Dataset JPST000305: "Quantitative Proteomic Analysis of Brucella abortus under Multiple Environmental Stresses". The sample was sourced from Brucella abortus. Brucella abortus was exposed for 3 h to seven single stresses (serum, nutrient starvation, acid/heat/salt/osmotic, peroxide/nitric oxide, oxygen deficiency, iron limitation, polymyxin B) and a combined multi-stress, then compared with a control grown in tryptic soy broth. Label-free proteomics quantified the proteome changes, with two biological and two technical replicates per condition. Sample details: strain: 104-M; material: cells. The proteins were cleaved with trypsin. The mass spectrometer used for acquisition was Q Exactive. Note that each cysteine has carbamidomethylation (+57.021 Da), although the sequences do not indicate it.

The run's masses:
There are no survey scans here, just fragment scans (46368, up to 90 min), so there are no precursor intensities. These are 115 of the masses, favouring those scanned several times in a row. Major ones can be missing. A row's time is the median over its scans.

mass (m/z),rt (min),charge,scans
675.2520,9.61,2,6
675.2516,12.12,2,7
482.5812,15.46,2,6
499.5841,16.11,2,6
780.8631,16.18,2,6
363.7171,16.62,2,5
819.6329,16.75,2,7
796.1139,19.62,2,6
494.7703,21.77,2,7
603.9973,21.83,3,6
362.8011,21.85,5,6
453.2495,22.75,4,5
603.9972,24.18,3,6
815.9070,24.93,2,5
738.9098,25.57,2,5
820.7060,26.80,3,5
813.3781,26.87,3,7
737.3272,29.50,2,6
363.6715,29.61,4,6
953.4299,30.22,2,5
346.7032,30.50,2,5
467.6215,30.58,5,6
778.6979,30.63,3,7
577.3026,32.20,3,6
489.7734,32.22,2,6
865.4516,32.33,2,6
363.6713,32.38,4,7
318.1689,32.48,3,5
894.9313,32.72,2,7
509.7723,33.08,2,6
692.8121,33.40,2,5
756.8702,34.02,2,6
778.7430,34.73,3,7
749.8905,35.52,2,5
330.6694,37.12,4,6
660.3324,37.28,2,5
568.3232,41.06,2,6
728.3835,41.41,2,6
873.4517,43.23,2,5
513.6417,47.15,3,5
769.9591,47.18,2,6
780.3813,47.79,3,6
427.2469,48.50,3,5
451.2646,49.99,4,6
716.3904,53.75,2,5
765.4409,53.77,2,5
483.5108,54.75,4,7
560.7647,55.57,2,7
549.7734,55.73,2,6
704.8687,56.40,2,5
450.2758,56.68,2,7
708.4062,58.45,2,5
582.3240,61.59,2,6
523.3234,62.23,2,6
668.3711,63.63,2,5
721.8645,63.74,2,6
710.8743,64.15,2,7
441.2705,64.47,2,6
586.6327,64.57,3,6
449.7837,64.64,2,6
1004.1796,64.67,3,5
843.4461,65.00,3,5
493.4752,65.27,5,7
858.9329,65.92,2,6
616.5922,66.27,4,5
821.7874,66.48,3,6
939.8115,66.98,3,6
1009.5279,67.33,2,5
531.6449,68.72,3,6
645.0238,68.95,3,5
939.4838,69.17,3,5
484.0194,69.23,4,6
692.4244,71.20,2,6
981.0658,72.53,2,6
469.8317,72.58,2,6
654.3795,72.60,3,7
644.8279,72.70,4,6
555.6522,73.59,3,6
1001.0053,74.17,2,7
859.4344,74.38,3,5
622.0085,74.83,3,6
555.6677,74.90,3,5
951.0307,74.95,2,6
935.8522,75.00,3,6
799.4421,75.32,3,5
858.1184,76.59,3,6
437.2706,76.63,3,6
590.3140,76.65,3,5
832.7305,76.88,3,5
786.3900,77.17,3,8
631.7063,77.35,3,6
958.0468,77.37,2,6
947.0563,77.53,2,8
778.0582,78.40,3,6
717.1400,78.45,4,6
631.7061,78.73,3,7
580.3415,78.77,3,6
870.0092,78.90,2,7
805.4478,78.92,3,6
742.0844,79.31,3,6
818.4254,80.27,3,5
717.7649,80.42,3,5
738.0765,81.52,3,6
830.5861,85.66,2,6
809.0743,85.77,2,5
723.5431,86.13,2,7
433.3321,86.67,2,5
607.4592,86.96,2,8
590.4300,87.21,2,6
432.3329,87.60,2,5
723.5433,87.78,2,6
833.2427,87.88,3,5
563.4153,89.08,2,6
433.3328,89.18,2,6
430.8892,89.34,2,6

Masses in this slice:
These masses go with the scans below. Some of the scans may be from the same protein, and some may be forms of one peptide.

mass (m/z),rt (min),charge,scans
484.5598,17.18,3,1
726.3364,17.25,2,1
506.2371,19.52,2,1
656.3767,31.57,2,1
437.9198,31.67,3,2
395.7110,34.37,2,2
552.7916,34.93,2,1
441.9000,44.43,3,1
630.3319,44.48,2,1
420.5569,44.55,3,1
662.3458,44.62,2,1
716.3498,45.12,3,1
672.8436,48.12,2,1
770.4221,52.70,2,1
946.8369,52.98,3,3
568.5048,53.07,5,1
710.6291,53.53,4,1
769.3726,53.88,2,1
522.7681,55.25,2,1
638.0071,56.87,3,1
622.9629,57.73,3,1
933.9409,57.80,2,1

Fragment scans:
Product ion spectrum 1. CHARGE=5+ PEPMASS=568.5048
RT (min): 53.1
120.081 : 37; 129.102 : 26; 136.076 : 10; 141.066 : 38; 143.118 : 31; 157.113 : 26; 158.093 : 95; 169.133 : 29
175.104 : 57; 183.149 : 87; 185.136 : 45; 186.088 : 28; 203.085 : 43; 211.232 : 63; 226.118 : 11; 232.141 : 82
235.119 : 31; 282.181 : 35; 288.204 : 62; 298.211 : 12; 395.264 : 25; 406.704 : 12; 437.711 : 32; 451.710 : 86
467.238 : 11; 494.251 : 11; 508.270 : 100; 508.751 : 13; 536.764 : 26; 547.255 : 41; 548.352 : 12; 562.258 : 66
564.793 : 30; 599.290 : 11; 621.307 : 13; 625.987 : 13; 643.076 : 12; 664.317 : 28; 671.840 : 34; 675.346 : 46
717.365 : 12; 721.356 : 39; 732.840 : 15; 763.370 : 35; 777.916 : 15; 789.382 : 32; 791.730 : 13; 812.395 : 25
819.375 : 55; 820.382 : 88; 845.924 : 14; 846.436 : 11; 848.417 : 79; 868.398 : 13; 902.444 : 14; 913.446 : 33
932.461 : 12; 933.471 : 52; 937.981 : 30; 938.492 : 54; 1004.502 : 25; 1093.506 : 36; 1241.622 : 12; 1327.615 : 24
Identified fragments:
129.102: a2
158.093: y1-NH3
232.141: y2
406.704: y8++
562.258: y6
621.307: y13++
671.840: y14++
675.346: y7
777.916: y16++
791.730: y24+++
812.395: y8
913.446: y9
938.492: y19++
1241.622: y13
Best hit: VGLPVSHADSAHLIVTGTGLTHLGSADGR
Reliability: 90%

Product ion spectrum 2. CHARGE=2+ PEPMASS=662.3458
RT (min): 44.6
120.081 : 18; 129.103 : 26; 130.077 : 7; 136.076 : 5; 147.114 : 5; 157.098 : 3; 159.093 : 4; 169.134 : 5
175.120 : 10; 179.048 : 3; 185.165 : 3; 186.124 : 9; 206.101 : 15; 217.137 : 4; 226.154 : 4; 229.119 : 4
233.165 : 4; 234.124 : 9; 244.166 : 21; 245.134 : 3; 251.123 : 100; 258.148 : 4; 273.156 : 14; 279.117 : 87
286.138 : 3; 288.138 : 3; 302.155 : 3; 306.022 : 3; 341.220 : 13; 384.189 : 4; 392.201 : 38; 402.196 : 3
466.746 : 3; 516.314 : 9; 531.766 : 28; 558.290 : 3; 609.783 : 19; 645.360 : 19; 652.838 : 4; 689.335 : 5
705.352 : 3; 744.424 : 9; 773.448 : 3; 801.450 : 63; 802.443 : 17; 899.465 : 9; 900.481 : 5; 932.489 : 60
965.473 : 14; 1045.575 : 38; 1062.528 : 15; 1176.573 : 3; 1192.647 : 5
Identified fragments:
120.081: imm(F)
129.103: y1-H2O
147.114: y1
157.098: int. GV
186.124: int. GK
217.137: int. LM-CO
226.154: y2-H2O
229.119: int. VE
244.166: y2
245.134: int. LM
251.123: a2
273.156: int. SGK
279.117: b2
286.138: int. GVE
288.138: int. MGV
302.155: int. LMG
392.201: b3
402.196: int. ESGK
466.746: y9++
516.314: y5
531.766: b10-H2O++
645.360: y6
744.424: y7
801.450: y8
932.489: y9
1045.575: y10
1062.528: b10-H2O
1192.647: y11
Best hit: MFLMGVESGKPK
Reliability: 99%

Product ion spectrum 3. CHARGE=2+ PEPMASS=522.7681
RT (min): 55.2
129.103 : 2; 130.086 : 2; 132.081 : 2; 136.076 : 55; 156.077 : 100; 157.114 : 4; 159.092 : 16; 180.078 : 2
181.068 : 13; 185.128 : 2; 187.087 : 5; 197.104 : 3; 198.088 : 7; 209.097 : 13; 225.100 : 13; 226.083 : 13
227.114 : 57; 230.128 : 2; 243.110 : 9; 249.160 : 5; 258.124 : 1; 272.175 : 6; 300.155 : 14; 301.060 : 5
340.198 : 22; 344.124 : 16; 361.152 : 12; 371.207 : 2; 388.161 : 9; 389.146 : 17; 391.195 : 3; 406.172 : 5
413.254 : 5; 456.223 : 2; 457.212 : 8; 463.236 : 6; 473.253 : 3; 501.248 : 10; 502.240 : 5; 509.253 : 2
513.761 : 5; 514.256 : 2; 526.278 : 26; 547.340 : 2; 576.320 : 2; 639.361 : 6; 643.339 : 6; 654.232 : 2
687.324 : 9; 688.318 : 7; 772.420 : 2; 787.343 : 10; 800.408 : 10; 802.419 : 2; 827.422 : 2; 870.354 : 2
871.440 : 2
Identified fragments:
136.076: imm(Y)
156.077: y1
159.092: imm(W)
185.128: int. LA
225.100: b2-H2O
226.083: b2-NH3
227.114: y2
243.110: b2
340.198: y3
371.207: int. WLA
388.161: b3-H2O
389.146: b3-NH3
391.195: int. NYL
406.172: b3
413.254: int. LWL
463.236: int. YLW
501.248: b4-H2O
513.761: prec-H2O++
514.256: prec-NH3++
526.278: y4
576.320: int. YLWL
639.361: y5
687.324: b5-H2O
800.408: b6-H2O
802.419: y6
871.440: b7-H2O
Best hit: QNYLWLAH
Reliability: 99%

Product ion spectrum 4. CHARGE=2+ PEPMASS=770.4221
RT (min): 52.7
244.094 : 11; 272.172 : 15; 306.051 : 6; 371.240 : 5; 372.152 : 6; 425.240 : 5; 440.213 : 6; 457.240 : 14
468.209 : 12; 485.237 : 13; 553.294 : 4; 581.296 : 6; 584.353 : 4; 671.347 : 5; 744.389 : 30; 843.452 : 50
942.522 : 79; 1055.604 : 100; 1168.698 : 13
Identified fragments:
244.094: int. EN
272.172: y2
371.240: y3
372.152: b4
457.240: a5
468.209: b5-NH3
485.237: b5
581.296: b6-NH3
584.353: y6
744.389: y7
843.452: y8
942.522: y9
1055.604: y10
1168.698: y11
Best hit: GAENIIVVCGGVVPR
Reliability: 99%

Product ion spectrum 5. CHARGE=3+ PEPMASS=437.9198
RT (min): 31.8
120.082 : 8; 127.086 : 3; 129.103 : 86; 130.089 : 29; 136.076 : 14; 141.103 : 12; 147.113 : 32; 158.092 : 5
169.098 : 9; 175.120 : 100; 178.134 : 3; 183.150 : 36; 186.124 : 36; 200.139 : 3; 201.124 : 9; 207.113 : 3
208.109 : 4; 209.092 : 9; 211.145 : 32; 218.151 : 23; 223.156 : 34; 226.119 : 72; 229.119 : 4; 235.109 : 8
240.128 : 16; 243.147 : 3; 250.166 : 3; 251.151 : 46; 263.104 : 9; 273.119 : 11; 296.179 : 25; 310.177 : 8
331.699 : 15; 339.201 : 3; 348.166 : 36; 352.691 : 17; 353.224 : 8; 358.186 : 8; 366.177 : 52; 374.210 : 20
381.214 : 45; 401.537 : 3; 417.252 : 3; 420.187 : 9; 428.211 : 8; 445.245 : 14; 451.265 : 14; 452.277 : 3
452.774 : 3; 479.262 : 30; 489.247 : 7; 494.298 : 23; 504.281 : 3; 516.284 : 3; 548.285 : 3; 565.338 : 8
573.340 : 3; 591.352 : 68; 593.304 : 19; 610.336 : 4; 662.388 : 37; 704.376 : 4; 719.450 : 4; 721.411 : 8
Identified fragments:
129.103: y1-H2O
130.089: y1-NH3
136.076: imm(Y)
147.113: y1
183.150: int. PI-CO
200.139: y2-H2O
201.124: y2-NH3
207.113: int. YA-CO
211.145: int. PI
218.151: y2
223.156: a2
229.119: int. LD
235.109: int. YA
243.147: int. NK
251.151: b2
296.179: y5++
348.166: b3-H2O
352.691: b6-NH3++
366.177: b3
374.210: int. PIY
381.214: y3
417.252: y7++
445.245: int. PIYA
451.265: a4
479.262: b4
494.298: y4
591.352: y5
593.304: b5
704.376: b6-NH3
719.450: y6
Best hit: HLDLNKPIYAK
Reliability: 99%

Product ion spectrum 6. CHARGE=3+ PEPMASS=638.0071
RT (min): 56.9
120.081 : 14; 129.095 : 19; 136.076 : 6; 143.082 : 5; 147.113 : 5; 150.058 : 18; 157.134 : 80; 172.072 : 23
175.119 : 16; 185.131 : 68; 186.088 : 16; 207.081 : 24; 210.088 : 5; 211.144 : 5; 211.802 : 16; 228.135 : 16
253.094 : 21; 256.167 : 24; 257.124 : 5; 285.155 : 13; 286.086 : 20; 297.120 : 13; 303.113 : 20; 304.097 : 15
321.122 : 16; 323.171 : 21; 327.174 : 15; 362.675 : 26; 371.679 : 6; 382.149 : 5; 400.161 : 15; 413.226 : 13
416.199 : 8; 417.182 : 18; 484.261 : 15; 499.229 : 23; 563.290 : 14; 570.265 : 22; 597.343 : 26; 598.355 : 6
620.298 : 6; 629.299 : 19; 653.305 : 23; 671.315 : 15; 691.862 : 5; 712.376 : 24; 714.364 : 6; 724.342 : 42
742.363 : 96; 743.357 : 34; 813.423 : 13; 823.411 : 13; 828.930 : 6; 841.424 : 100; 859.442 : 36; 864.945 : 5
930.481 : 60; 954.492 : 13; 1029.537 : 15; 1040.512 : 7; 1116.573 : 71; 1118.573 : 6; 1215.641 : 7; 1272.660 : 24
Identified fragments:
120.081: imm(F)
143.082: int. AA
157.134: a2
175.119: y1
185.131: b2
186.088: int. GQ
256.167: b3
257.124: int. QQ
285.155: int. QGV
413.226: y3
484.261: y4
597.343: y5
691.862: y13-H2O++
712.376: y6
828.930: y16++
841.424: y7-H2O
859.442: y7
930.481: y8
1029.537: y9
1116.573: y10
1215.641: y11
1272.660: y12
Best hit: ALAAGQQGVSVAFDLATHR
Reliability: 99%

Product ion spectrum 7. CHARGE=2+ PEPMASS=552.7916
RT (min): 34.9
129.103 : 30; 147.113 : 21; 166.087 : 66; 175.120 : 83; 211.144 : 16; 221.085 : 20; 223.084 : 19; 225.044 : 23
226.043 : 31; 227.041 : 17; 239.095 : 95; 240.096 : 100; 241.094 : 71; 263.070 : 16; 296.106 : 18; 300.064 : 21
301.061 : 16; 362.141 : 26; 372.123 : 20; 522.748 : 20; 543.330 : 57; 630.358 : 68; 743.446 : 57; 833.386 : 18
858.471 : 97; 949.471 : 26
Identified fragments:
175.120: y1
362.141: b3
543.330: y5
630.358: y6
743.446: y7
858.471: y8
Best hit: VM(ox)DLSPTGIR
Reliability: 99%

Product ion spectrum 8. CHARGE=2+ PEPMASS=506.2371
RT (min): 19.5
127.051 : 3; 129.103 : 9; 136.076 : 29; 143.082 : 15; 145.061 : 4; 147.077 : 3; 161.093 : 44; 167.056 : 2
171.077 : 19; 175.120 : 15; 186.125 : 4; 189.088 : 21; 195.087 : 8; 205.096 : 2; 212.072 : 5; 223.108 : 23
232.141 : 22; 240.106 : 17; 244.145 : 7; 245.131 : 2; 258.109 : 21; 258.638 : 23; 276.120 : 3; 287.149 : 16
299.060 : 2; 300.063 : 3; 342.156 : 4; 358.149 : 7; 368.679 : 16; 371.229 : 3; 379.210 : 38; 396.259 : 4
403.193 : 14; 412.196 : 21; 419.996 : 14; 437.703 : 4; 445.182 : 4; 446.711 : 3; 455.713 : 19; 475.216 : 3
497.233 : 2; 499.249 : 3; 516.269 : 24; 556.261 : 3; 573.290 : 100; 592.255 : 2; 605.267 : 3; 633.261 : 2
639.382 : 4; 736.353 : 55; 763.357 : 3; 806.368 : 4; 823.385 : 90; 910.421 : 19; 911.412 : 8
Identified fragments:
136.076: imm(Y)
161.093: a2
171.077: b2-H2O
175.120: y1
189.088: b2
195.087: int. GH
205.096: int. FG
232.141: y2
258.109: b3-H2O
258.638: y4++
276.120: b3
287.149: y5++
342.156: int. GHF
358.149: int. YGH
368.679: y6++
379.210: y3
403.193: y7-H2O++
412.196: y7++
445.182: int. SYGH
446.711: y8-H2O++
455.713: y8++
497.233: prec-H2O++
516.269: y4
556.261: y5-NH3
573.290: y5
605.267: a6
633.261: b6
736.353: y6
823.385: y7
910.421: y8
Best hit: TSSYGHFGR
Reliability: 99%

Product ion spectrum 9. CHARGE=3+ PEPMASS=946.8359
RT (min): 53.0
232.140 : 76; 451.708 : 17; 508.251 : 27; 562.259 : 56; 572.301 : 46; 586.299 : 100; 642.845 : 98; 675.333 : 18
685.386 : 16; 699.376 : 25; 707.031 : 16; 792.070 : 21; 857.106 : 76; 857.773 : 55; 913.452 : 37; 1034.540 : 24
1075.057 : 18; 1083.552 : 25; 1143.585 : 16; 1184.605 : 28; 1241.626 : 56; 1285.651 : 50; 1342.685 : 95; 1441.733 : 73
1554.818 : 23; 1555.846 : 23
The same neutral mass as scan 1, in a different charge state and at about the same time. The peaks in common include that scan's y2, y6, y7, y9 and y13.
Identified fragments:
232.140: y2
562.259: y6
586.299: b12++
642.845: b13++
675.333: y7
699.376: b14++
857.106: y26+++
913.452: y9
1034.540: b11
1075.057: y22++
1083.552: y11
1143.585: y23++
1184.605: y12
1241.626: y13
1342.685: y14
1441.733: y15
1554.818: y16
Best hit: VGLPVSHADSAHLIVTGTGLTHLGSADGR
Reliability: 99%

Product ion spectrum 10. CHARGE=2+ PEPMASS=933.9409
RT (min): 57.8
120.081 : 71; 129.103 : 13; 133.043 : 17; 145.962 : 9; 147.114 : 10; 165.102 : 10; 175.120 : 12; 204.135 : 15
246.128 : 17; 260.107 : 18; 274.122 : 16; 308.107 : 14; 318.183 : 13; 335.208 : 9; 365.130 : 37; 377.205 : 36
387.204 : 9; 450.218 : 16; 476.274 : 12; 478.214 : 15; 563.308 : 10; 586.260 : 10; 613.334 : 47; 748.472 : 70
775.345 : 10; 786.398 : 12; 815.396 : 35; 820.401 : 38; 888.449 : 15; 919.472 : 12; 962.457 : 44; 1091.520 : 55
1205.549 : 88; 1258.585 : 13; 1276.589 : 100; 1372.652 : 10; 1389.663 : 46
Identified fragments:
120.081: imm(F)
129.103: y1-H2O
133.043: imm(C(cam))
147.114: y1
246.128: int. CL-CO
274.122: int. CL
308.107: int. FC
318.183: b3
365.130: int. GFC
377.205: y3
450.218: a4
476.274: y4
478.214: b4
613.334: y5
815.396: y7
962.457: y8
1205.549: y10
1258.585: y11-H2O
1276.589: y11
1372.652: y12-NH3
1389.663: y12
Best hit: LGFCLANEFSDHVTEK
Reliability: 99%
Probably co-isolated: GAMIDTWATVGSCAQIGK [z=2] - y2 204.135, b3 260.107, b7 775.345, y8 820.401, y9 919.472

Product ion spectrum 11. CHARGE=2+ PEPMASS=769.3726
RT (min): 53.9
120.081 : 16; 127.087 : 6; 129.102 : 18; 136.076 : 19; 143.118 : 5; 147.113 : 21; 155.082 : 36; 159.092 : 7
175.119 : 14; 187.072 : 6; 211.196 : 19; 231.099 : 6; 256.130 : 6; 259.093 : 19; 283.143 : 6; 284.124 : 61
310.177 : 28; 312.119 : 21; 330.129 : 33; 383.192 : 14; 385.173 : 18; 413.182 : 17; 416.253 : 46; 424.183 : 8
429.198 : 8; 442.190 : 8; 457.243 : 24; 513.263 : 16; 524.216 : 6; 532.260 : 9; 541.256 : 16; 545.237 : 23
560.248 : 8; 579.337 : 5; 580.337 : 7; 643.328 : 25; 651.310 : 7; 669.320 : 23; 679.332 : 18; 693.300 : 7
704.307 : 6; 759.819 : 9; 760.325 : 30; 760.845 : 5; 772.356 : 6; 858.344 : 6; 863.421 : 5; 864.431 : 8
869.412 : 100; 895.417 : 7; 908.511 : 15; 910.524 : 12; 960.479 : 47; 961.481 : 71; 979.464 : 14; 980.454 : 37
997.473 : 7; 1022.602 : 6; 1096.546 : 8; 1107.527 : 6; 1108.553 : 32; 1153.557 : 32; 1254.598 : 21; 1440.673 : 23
Identified fragments:
120.081: imm(F)
127.087: a2
129.102: y1-H2O
136.076: imm(Y)
147.113: y1
155.082: b2
159.092: imm(W)
187.072: int. GE
231.099: int. ET
256.130: a3
284.124: b3
310.177: y2
385.173: b4
413.182: int. PEW
424.183: b5-H2O
442.190: b5
457.243: y3
513.263: a6
541.256: b6
560.248: int. PEWF
643.328: y4
651.310: b7-H2O
669.320: b7
760.845: prec-NH3++
772.356: y5
869.412: y6
895.417: b9
979.464: y7-H2O
980.454: y7-NH3
997.473: y7
1096.546: y8
1153.557: y9
1254.598: y10
1440.673: y12
Best hit: PGETGVQPEWFYK
Reliability: 99%

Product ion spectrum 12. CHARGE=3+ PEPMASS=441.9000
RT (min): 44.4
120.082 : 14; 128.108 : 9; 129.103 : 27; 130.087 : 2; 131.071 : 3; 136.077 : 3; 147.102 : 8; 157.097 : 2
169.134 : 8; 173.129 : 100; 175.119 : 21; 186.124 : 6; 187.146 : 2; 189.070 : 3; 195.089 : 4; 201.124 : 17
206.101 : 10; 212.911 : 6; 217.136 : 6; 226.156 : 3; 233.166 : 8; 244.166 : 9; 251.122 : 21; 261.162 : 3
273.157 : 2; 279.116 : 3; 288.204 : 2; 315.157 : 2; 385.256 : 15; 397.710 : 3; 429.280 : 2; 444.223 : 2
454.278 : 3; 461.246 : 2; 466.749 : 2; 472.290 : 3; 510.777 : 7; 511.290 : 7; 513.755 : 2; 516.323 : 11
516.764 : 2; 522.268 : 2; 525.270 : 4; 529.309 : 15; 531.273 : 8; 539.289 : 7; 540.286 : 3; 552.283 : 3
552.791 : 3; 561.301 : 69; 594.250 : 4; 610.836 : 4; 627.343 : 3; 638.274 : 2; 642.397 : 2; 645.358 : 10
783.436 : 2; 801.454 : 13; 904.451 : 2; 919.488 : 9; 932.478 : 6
Same neutral mass as scan 2, in a different charge state and at about the same time. Recurring here: scan 2's b2, y2, y5, y6, y8, y9 and y9++.
Identified fragments:
120.082: imm(F)
129.103: y1-H2O
130.087: y1-NH3
226.156: y2-H2O
244.166: y2
251.122: a2
279.116: b2
429.280: y4
466.749: y9++
516.323: y5
627.343: y6-H2O
645.358: y6
783.436: y8-H2O
801.454: y8
932.478: y9
Best hit: MFLMGVESGKPK
Reliability: 95%

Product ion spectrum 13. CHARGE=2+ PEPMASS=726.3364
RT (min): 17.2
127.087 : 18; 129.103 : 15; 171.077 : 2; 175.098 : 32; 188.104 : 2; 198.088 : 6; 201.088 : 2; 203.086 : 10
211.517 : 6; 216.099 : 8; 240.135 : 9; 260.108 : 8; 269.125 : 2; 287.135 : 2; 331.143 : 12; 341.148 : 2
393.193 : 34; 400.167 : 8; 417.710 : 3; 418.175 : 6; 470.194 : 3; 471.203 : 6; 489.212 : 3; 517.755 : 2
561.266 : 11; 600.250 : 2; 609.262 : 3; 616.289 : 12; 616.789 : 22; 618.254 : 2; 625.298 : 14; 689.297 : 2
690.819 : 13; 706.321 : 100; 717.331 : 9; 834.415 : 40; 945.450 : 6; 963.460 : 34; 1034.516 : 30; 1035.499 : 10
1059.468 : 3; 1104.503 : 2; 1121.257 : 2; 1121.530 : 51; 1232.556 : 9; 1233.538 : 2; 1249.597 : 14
Identified fragments:
188.104: int. QS-CO
198.088: int. QS-H2O
201.088: int. AE
203.086: b2
216.099: int. QS
260.108: int. MQ
269.125: int. QSA-H2O
287.135: int. QSA
331.143: b3
393.193: y3
400.167: b4-H2O
417.710: y7++
418.175: b4
471.203: b5-H2O
489.212: b5
517.755: y9++
561.266: y10++
600.250: b6-H2O
609.262: y5
616.289: y11-H2O++
616.789: y11-NH3++
618.254: b6
625.298: y11++
689.297: y6-NH3
690.819: y12++
706.321: y6
717.331: prec-H2O++
834.415: y7
945.450: y8-H2O
963.460: y8
1059.468: b10
1104.503: y10-NH3
1121.530: y10
1232.556: y11-NH3
1249.597: y11
Best hit: AMQSAEKPTDSMR
Reliability: 99%

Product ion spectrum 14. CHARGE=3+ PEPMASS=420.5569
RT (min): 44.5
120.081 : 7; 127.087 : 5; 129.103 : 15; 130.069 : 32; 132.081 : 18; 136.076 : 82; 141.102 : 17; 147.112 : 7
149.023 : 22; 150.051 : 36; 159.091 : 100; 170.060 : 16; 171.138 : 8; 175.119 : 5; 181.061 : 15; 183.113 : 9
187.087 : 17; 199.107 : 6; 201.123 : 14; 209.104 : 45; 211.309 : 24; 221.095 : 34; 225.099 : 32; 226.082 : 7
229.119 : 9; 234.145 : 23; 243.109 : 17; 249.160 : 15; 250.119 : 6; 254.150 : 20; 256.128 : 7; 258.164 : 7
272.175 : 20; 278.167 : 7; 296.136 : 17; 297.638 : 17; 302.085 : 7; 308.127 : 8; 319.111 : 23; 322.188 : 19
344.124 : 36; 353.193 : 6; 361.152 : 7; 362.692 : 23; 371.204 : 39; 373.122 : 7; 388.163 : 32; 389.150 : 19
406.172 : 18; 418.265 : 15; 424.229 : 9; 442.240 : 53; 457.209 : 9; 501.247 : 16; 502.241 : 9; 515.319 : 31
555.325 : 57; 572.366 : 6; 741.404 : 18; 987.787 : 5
Relative to scan 3, the neutral mass is about 215.13 Da heavier. Recurring here: scan 3's b2 and b3. Shifted by that mass: scan 3's y1 to 371.204 (y3 here), y2 to 442.240 (y4 here), y3 to 555.325 (y5 here), y4 to 741.404 (y6 here).
Identified fragments:
129.103: y1-H2O
136.076: imm(Y)
147.112: y1
159.091: imm(W)
209.104: int. AH
225.099: b2-H2O
226.082: b2-NH3
234.145: y2
243.109: b2
278.167: y5++
296.136: int. AHS
322.188: int. LAH
353.193: y3-H2O
362.692: y6-NH3++
371.204: y3
388.163: b3-H2O
389.150: b3-NH3
406.172: b3
424.229: y4-H2O
442.240: y4
501.247: b4-H2O
555.325: y5
741.404: y6
Best hit: QNYLWLAHSK
Reliability: 99%

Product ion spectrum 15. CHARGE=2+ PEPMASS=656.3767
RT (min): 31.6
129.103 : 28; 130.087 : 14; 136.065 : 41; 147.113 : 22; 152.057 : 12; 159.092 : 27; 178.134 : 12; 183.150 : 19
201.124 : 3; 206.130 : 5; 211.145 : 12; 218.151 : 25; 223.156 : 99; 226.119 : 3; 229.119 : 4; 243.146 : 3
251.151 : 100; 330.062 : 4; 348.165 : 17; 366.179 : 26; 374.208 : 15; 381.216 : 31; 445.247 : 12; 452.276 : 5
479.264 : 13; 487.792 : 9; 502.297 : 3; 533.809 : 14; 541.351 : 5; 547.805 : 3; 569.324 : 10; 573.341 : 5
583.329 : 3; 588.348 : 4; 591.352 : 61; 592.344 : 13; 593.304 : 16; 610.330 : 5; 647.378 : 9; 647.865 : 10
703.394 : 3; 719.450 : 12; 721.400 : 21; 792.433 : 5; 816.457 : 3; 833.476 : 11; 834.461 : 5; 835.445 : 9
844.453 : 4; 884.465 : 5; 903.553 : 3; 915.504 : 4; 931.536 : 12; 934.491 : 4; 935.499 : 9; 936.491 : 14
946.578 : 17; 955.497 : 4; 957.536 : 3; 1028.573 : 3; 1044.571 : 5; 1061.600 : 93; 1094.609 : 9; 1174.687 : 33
Same neutral mass as scan 5, at another charge and at about the same time. Shared peaks include that scan's b3, b4, b5, y1, y2, y3, y5 and y6.
Identified fragments:
129.103: y1-H2O
130.087: y1-NH3
147.113: y1
183.150: int. PI-CO
201.124: y2-NH3
211.145: int. PI
218.151: y2
223.156: a2
229.119: int. LD
243.146: int. NK
251.151: b2
348.165: b3-H2O
366.179: b3
374.208: int. PIY
381.216: y3
445.247: int. PIYA
479.264: b4
547.805: b9++
583.329: b10++
591.352: y5
593.304: b5
647.378: prec-H2O++
647.865: prec-NH3++
703.394: b6-H2O
719.450: y6
721.400: b6
816.457: y7-NH3
931.536: b8
946.578: y8
1044.571: y9-NH3
1061.600: y9
1094.609: b9
1174.687: y10
Best hit: HLDLNKPIYAK
Reliability: 99%

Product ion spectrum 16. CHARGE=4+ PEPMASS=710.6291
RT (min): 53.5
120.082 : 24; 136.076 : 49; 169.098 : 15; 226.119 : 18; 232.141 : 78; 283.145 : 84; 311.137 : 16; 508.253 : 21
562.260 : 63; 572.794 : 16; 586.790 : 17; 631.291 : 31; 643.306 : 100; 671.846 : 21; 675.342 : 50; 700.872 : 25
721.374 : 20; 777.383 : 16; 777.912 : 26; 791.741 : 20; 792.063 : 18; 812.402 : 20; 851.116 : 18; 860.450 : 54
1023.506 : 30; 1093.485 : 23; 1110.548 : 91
Identified fragments:
232.141: y2
562.260: y6
671.846: y14++
675.342: y7
721.374: y15++
777.912: y16++
791.741: y24+++
812.402: y8
Best hit: VGLPVSHADSAHLIVTGTGLTHLGSADGR with an M+1 precursor
Reliability: 90%

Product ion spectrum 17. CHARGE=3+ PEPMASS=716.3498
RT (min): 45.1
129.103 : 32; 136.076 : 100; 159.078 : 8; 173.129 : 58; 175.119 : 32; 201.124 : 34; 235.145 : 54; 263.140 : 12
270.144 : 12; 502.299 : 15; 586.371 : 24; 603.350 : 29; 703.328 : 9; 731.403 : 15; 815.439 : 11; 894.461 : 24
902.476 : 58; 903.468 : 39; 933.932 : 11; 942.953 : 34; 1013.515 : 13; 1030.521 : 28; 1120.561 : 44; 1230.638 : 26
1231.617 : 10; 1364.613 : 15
Identified fragments:
136.076: imm(Y)
159.078: int. GT
175.119: y1
235.145: a2
263.140: b2
502.299: y4
603.350: y5
731.403: y6
894.461: y7
942.953: y16++
1120.561: y9
Best hit: VYGTAYKDEPEYQTLVDR
Reliability: 90%

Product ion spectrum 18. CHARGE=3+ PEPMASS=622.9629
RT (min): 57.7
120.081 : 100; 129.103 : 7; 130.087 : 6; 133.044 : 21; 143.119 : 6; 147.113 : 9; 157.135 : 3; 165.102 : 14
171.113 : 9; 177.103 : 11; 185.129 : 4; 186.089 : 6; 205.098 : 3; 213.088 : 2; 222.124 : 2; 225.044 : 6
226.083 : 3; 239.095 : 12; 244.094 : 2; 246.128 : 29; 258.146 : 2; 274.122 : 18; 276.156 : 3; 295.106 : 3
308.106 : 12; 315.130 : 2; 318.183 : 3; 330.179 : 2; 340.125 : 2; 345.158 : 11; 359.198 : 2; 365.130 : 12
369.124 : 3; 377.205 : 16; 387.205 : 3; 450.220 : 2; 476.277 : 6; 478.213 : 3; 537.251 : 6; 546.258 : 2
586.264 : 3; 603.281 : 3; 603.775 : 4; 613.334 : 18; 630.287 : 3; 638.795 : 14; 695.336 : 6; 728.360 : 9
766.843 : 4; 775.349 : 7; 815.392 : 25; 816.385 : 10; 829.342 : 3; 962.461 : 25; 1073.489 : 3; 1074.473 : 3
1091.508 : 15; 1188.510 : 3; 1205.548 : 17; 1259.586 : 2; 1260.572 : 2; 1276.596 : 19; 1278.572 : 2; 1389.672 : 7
Same neutral mass as scan 10, in a different charge state and at about the same time. Recurring here: scan 10's y3, y4, y5, y7, y8, y10, y11 and y12.
Identified fragments:
120.081: imm(F)
129.103: y1-H2O
130.087: y1-NH3
133.044: imm(C(cam))
143.119: a2
147.113: y1
157.135: int. LA-CO
171.113: b2
177.103: int. GF-CO
185.129: int. LA
186.089: int. AN
205.098: int. GF
226.083: int. NE-H2O
244.094: int. NE
246.128: int. CL-CO
258.146: y2-H2O
274.122: int. CL
276.156: y2
308.106: int. FC
315.130: int. ANE
318.183: b3
340.125: int. SDH
345.158: int. CLA
359.198: y3-H2O
365.130: int. GFC
377.205: y3
450.220: a4
476.277: y4
478.213: b4
537.251: y9-H2O++
546.258: y9++
603.281: y10++
613.334: y5
630.287: y11-NH3++
638.795: y11++
695.336: y12++
728.360: y6
766.843: y13-NH3++
775.349: y13++
815.392: y7
962.461: y8
1073.489: y9-H2O
1074.473: y9-NH3
1091.508: y9
1188.510: y10-NH3
1205.548: y10
1276.596: y11
1389.672: y12
Best hit: LGFCLANEFSDHVTEK
Reliability: 99%

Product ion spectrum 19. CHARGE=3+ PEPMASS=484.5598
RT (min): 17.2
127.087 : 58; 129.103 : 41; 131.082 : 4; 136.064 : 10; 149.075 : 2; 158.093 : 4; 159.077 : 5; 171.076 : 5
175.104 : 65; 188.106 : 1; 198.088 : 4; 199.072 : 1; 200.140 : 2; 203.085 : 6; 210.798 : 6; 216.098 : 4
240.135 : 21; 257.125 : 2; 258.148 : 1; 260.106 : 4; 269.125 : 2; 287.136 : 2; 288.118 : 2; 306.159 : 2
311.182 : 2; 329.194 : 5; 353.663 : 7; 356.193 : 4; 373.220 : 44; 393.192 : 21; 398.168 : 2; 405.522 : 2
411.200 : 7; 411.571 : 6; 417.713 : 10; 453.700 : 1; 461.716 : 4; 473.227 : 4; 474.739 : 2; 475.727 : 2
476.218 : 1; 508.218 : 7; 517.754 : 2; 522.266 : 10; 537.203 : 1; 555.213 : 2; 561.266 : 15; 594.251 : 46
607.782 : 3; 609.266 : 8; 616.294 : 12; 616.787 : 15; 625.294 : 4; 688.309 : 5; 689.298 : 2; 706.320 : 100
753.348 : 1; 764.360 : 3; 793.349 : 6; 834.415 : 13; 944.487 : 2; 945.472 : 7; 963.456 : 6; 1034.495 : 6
The same neutral mass as scan 13, at another charge and at about the same time. Shared peaks include that scan's y5, y6, y7, y7++, y8, y9++, y10++ and y11++.
Identified fragments:
158.093: y1-NH3
203.085: b2
269.125: int. QSA-H2O
287.136: int. QSA
288.118: int. SAE
306.159: y2
353.663: y6++
393.192: y3
417.713: y7++
473.227: y8-H2O++
508.218: y4
517.754: y9++
561.266: y10++
609.266: y5
616.294: y11-H2O++
616.787: y11-NH3++
625.294: y11++
688.309: y6-H2O
689.298: y6-NH3
706.320: y6
834.415: y7
963.456: y8
1034.495: y9
Best hit: AMQSAEKPTDSMR
Reliability: 99%

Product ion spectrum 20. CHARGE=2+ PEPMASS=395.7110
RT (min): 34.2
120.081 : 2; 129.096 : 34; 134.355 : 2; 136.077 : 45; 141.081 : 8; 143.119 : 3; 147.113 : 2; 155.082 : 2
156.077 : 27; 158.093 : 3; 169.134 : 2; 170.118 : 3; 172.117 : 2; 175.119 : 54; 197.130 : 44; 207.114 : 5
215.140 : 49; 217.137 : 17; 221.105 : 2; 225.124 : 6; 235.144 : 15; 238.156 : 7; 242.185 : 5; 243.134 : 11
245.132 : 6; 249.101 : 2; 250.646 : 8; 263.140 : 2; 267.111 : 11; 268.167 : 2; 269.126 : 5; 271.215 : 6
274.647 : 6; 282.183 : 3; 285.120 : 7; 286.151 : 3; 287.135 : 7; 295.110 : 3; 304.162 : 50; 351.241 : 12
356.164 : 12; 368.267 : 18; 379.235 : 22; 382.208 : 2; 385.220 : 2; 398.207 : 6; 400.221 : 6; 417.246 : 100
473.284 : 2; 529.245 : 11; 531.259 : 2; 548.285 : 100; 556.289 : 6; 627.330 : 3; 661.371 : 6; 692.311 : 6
Identified fragments: no assignments
Best hit: not identified

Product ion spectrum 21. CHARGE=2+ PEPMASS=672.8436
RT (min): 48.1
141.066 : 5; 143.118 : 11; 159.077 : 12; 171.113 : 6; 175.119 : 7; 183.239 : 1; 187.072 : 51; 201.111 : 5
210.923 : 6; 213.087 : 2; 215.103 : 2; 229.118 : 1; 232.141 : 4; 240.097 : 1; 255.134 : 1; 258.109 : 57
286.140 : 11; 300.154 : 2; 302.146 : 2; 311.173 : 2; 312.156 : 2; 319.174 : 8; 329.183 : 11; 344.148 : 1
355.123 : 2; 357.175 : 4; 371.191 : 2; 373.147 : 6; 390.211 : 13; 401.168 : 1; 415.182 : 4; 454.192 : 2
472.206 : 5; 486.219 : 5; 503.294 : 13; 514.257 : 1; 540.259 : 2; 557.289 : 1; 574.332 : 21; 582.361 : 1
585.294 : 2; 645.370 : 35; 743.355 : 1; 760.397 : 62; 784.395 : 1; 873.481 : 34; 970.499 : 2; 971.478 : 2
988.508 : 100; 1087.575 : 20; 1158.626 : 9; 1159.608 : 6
Identified fragments:
143.118: int. AV-CO
159.077: a2
171.113: int. AV
175.119: y1
187.072: b2
215.103: int. VD
229.118: int. DI
232.141: y2
240.097: b3-H2O
258.109: b3
286.140: int. AVD
300.154: int. EAV
302.146: y3-NH3
319.174: y3
329.183: a4
344.148: int. DID
357.175: b4
371.191: int. IDAA
390.211: y4
415.182: int. EAVD
454.192: b5-H2O
472.206: b5
503.294: y5
574.332: y6
585.294: b6
645.370: y7
760.397: y8
873.481: y9
970.499: y10-H2O
971.478: y10-NH3
988.508: y10
1087.575: y11
Best hit: GEAVDIDAALASGR
Reliability: 99%

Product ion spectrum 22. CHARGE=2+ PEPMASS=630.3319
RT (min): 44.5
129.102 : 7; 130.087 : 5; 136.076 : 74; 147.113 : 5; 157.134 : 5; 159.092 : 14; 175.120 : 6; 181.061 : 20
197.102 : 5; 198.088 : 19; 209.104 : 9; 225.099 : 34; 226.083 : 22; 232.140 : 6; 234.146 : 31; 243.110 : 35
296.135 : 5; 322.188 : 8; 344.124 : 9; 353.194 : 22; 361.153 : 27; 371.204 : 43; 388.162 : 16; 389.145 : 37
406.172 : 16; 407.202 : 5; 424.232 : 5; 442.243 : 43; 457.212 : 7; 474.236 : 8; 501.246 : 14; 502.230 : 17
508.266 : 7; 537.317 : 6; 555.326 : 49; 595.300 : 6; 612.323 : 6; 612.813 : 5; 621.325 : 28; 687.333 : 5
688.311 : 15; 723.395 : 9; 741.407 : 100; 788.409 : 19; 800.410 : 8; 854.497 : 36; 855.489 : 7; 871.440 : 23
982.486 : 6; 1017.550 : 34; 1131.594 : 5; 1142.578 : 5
The same neutral mass as scan 14, in a different charge state and at about the same time. The peaks in common include that scan's b2, b3, y1, y2, y3, y4, y5 and y6.
Identified fragments:
129.102: y1-H2O
130.087: y1-NH3
136.076: imm(Y)
147.113: y1
159.092: imm(W)
209.104: int. AH
225.099: b2-H2O
226.083: b2-NH3
234.146: y2
243.110: b2
296.135: int. AHS
322.188: int. LAH
353.194: y3-H2O
371.204: y3
388.162: b3-H2O
389.145: b3-NH3
406.172: b3
424.232: y4-H2O
442.243: y4
501.246: b4-H2O
502.230: b4-NH3
508.266: int. WLAH
537.317: y5-H2O
555.326: y5
621.325: prec-H2O++
687.333: b5-H2O
688.311: b5-NH3
723.395: y6-H2O
741.407: y6
800.410: b6-H2O
854.497: y7
871.440: b7-H2O
1017.550: y8
1131.594: y9
Best hit: QNYLWLAHSK
Reliability: 99%

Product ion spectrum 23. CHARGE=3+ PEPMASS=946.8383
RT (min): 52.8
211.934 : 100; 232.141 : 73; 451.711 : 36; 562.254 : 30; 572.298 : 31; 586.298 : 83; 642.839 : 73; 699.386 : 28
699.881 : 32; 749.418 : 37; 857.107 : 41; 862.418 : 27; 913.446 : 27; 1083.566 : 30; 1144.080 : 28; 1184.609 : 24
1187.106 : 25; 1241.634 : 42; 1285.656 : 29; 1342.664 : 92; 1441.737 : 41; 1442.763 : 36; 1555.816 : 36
Same neutral mass as scan 1, at another charge and at about the same time. Shared peaks include that scan's y2, y6, y9 and y13.
Identified fragments:
232.141: y2
562.254: y6
586.298: b12++
642.839: b13++
699.386: b14++
857.107: y26+++
913.446: y9
1083.566: y11
1184.609: y12
1187.106: y24++
1241.634: y13
1342.664: y14
1441.737: y15
Best hit: VGLPVSHADSAHLIVTGTGLTHLGSADGR
Reliability: 90%

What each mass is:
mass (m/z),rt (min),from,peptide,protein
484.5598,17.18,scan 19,AMQSAEKPTDSMR,Sugar transporter (Q579F9)
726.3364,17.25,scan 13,AMQSAEKPTDSMR,Sugar transporter (Q579F9)
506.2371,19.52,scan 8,TSSYGHFGR,metK
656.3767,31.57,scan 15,HLDLNKPIYAK,metK
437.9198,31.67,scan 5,HLDLNKPIYAK,metK
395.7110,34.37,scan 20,no label,-
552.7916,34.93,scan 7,VM(ox)DLSPTGIR,metK
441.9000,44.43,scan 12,MFLMGVESGKPK,Sugar transporter (Q579F9)
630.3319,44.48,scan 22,QNYLWLAHSK,Sugar transporter (Q579F9)
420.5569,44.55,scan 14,QNYLWLAHSK,Sugar transporter (Q579F9)
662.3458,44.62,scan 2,MFLMGVESGKPK,Sugar transporter (Q579F9)
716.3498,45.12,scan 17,VYGTAYKDEPEYQTLVDR,bhbA
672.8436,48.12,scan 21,GEAVDIDAALASGR,Sugar transporter (Q579F9)
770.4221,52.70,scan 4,GAENIIVVCGGVVPR,bhbA
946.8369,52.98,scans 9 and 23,VGLPVSHADSAHLIVTGTGLTHLGSADGR,Sugar transporter (Q579F9)
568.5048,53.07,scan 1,VGLPVSHADSAHLIVTGTGLTHLGSADGR,Sugar transporter (Q579F9)
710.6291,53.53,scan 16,VGLPVSHADSAHLIVTGTGLTHLGSADGR with an M+1 precursor,Sugar transporter (Q579F9)
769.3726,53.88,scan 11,PGETGVQPEWFYK,Sugar transporter (Q579F9)
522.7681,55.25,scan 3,QNYLWLAH,Sugar transporter (Q579F9)
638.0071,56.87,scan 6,ALAAGQQGVSVAFDLATHR,bhbA
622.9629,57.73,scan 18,LGFCLANEFSDHVTEK,Sugar transporter (Q579F9)
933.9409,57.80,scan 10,LGFCLANEFSDHVTEK,Sugar transporter (Q579F9)

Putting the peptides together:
- Scans 1, 2, 3, 9, 10, 11, 12, 13, 14, 16, 18, 19, 21, 22 and 23: 8 peptides of Sugar transporter (BruAb2_0291, Q579F9). These scans cover residues 58-100, 106-143 and 186-211 of its 330 residues.
- Scans 4, 6 and 17: 3 peptides of Methylmalonyl-CoA mutase (bhbA, Q57CV1). These scans cover residues 93-111, 552-569 and 659-673 of its 712 residues.
- Scans 5, 7, 8 and 15: 3 peptides of Methionine adenosyltransferase (metK, Q57AA5). These scans cover residues 366-375 and 377-396 of its 421 residues.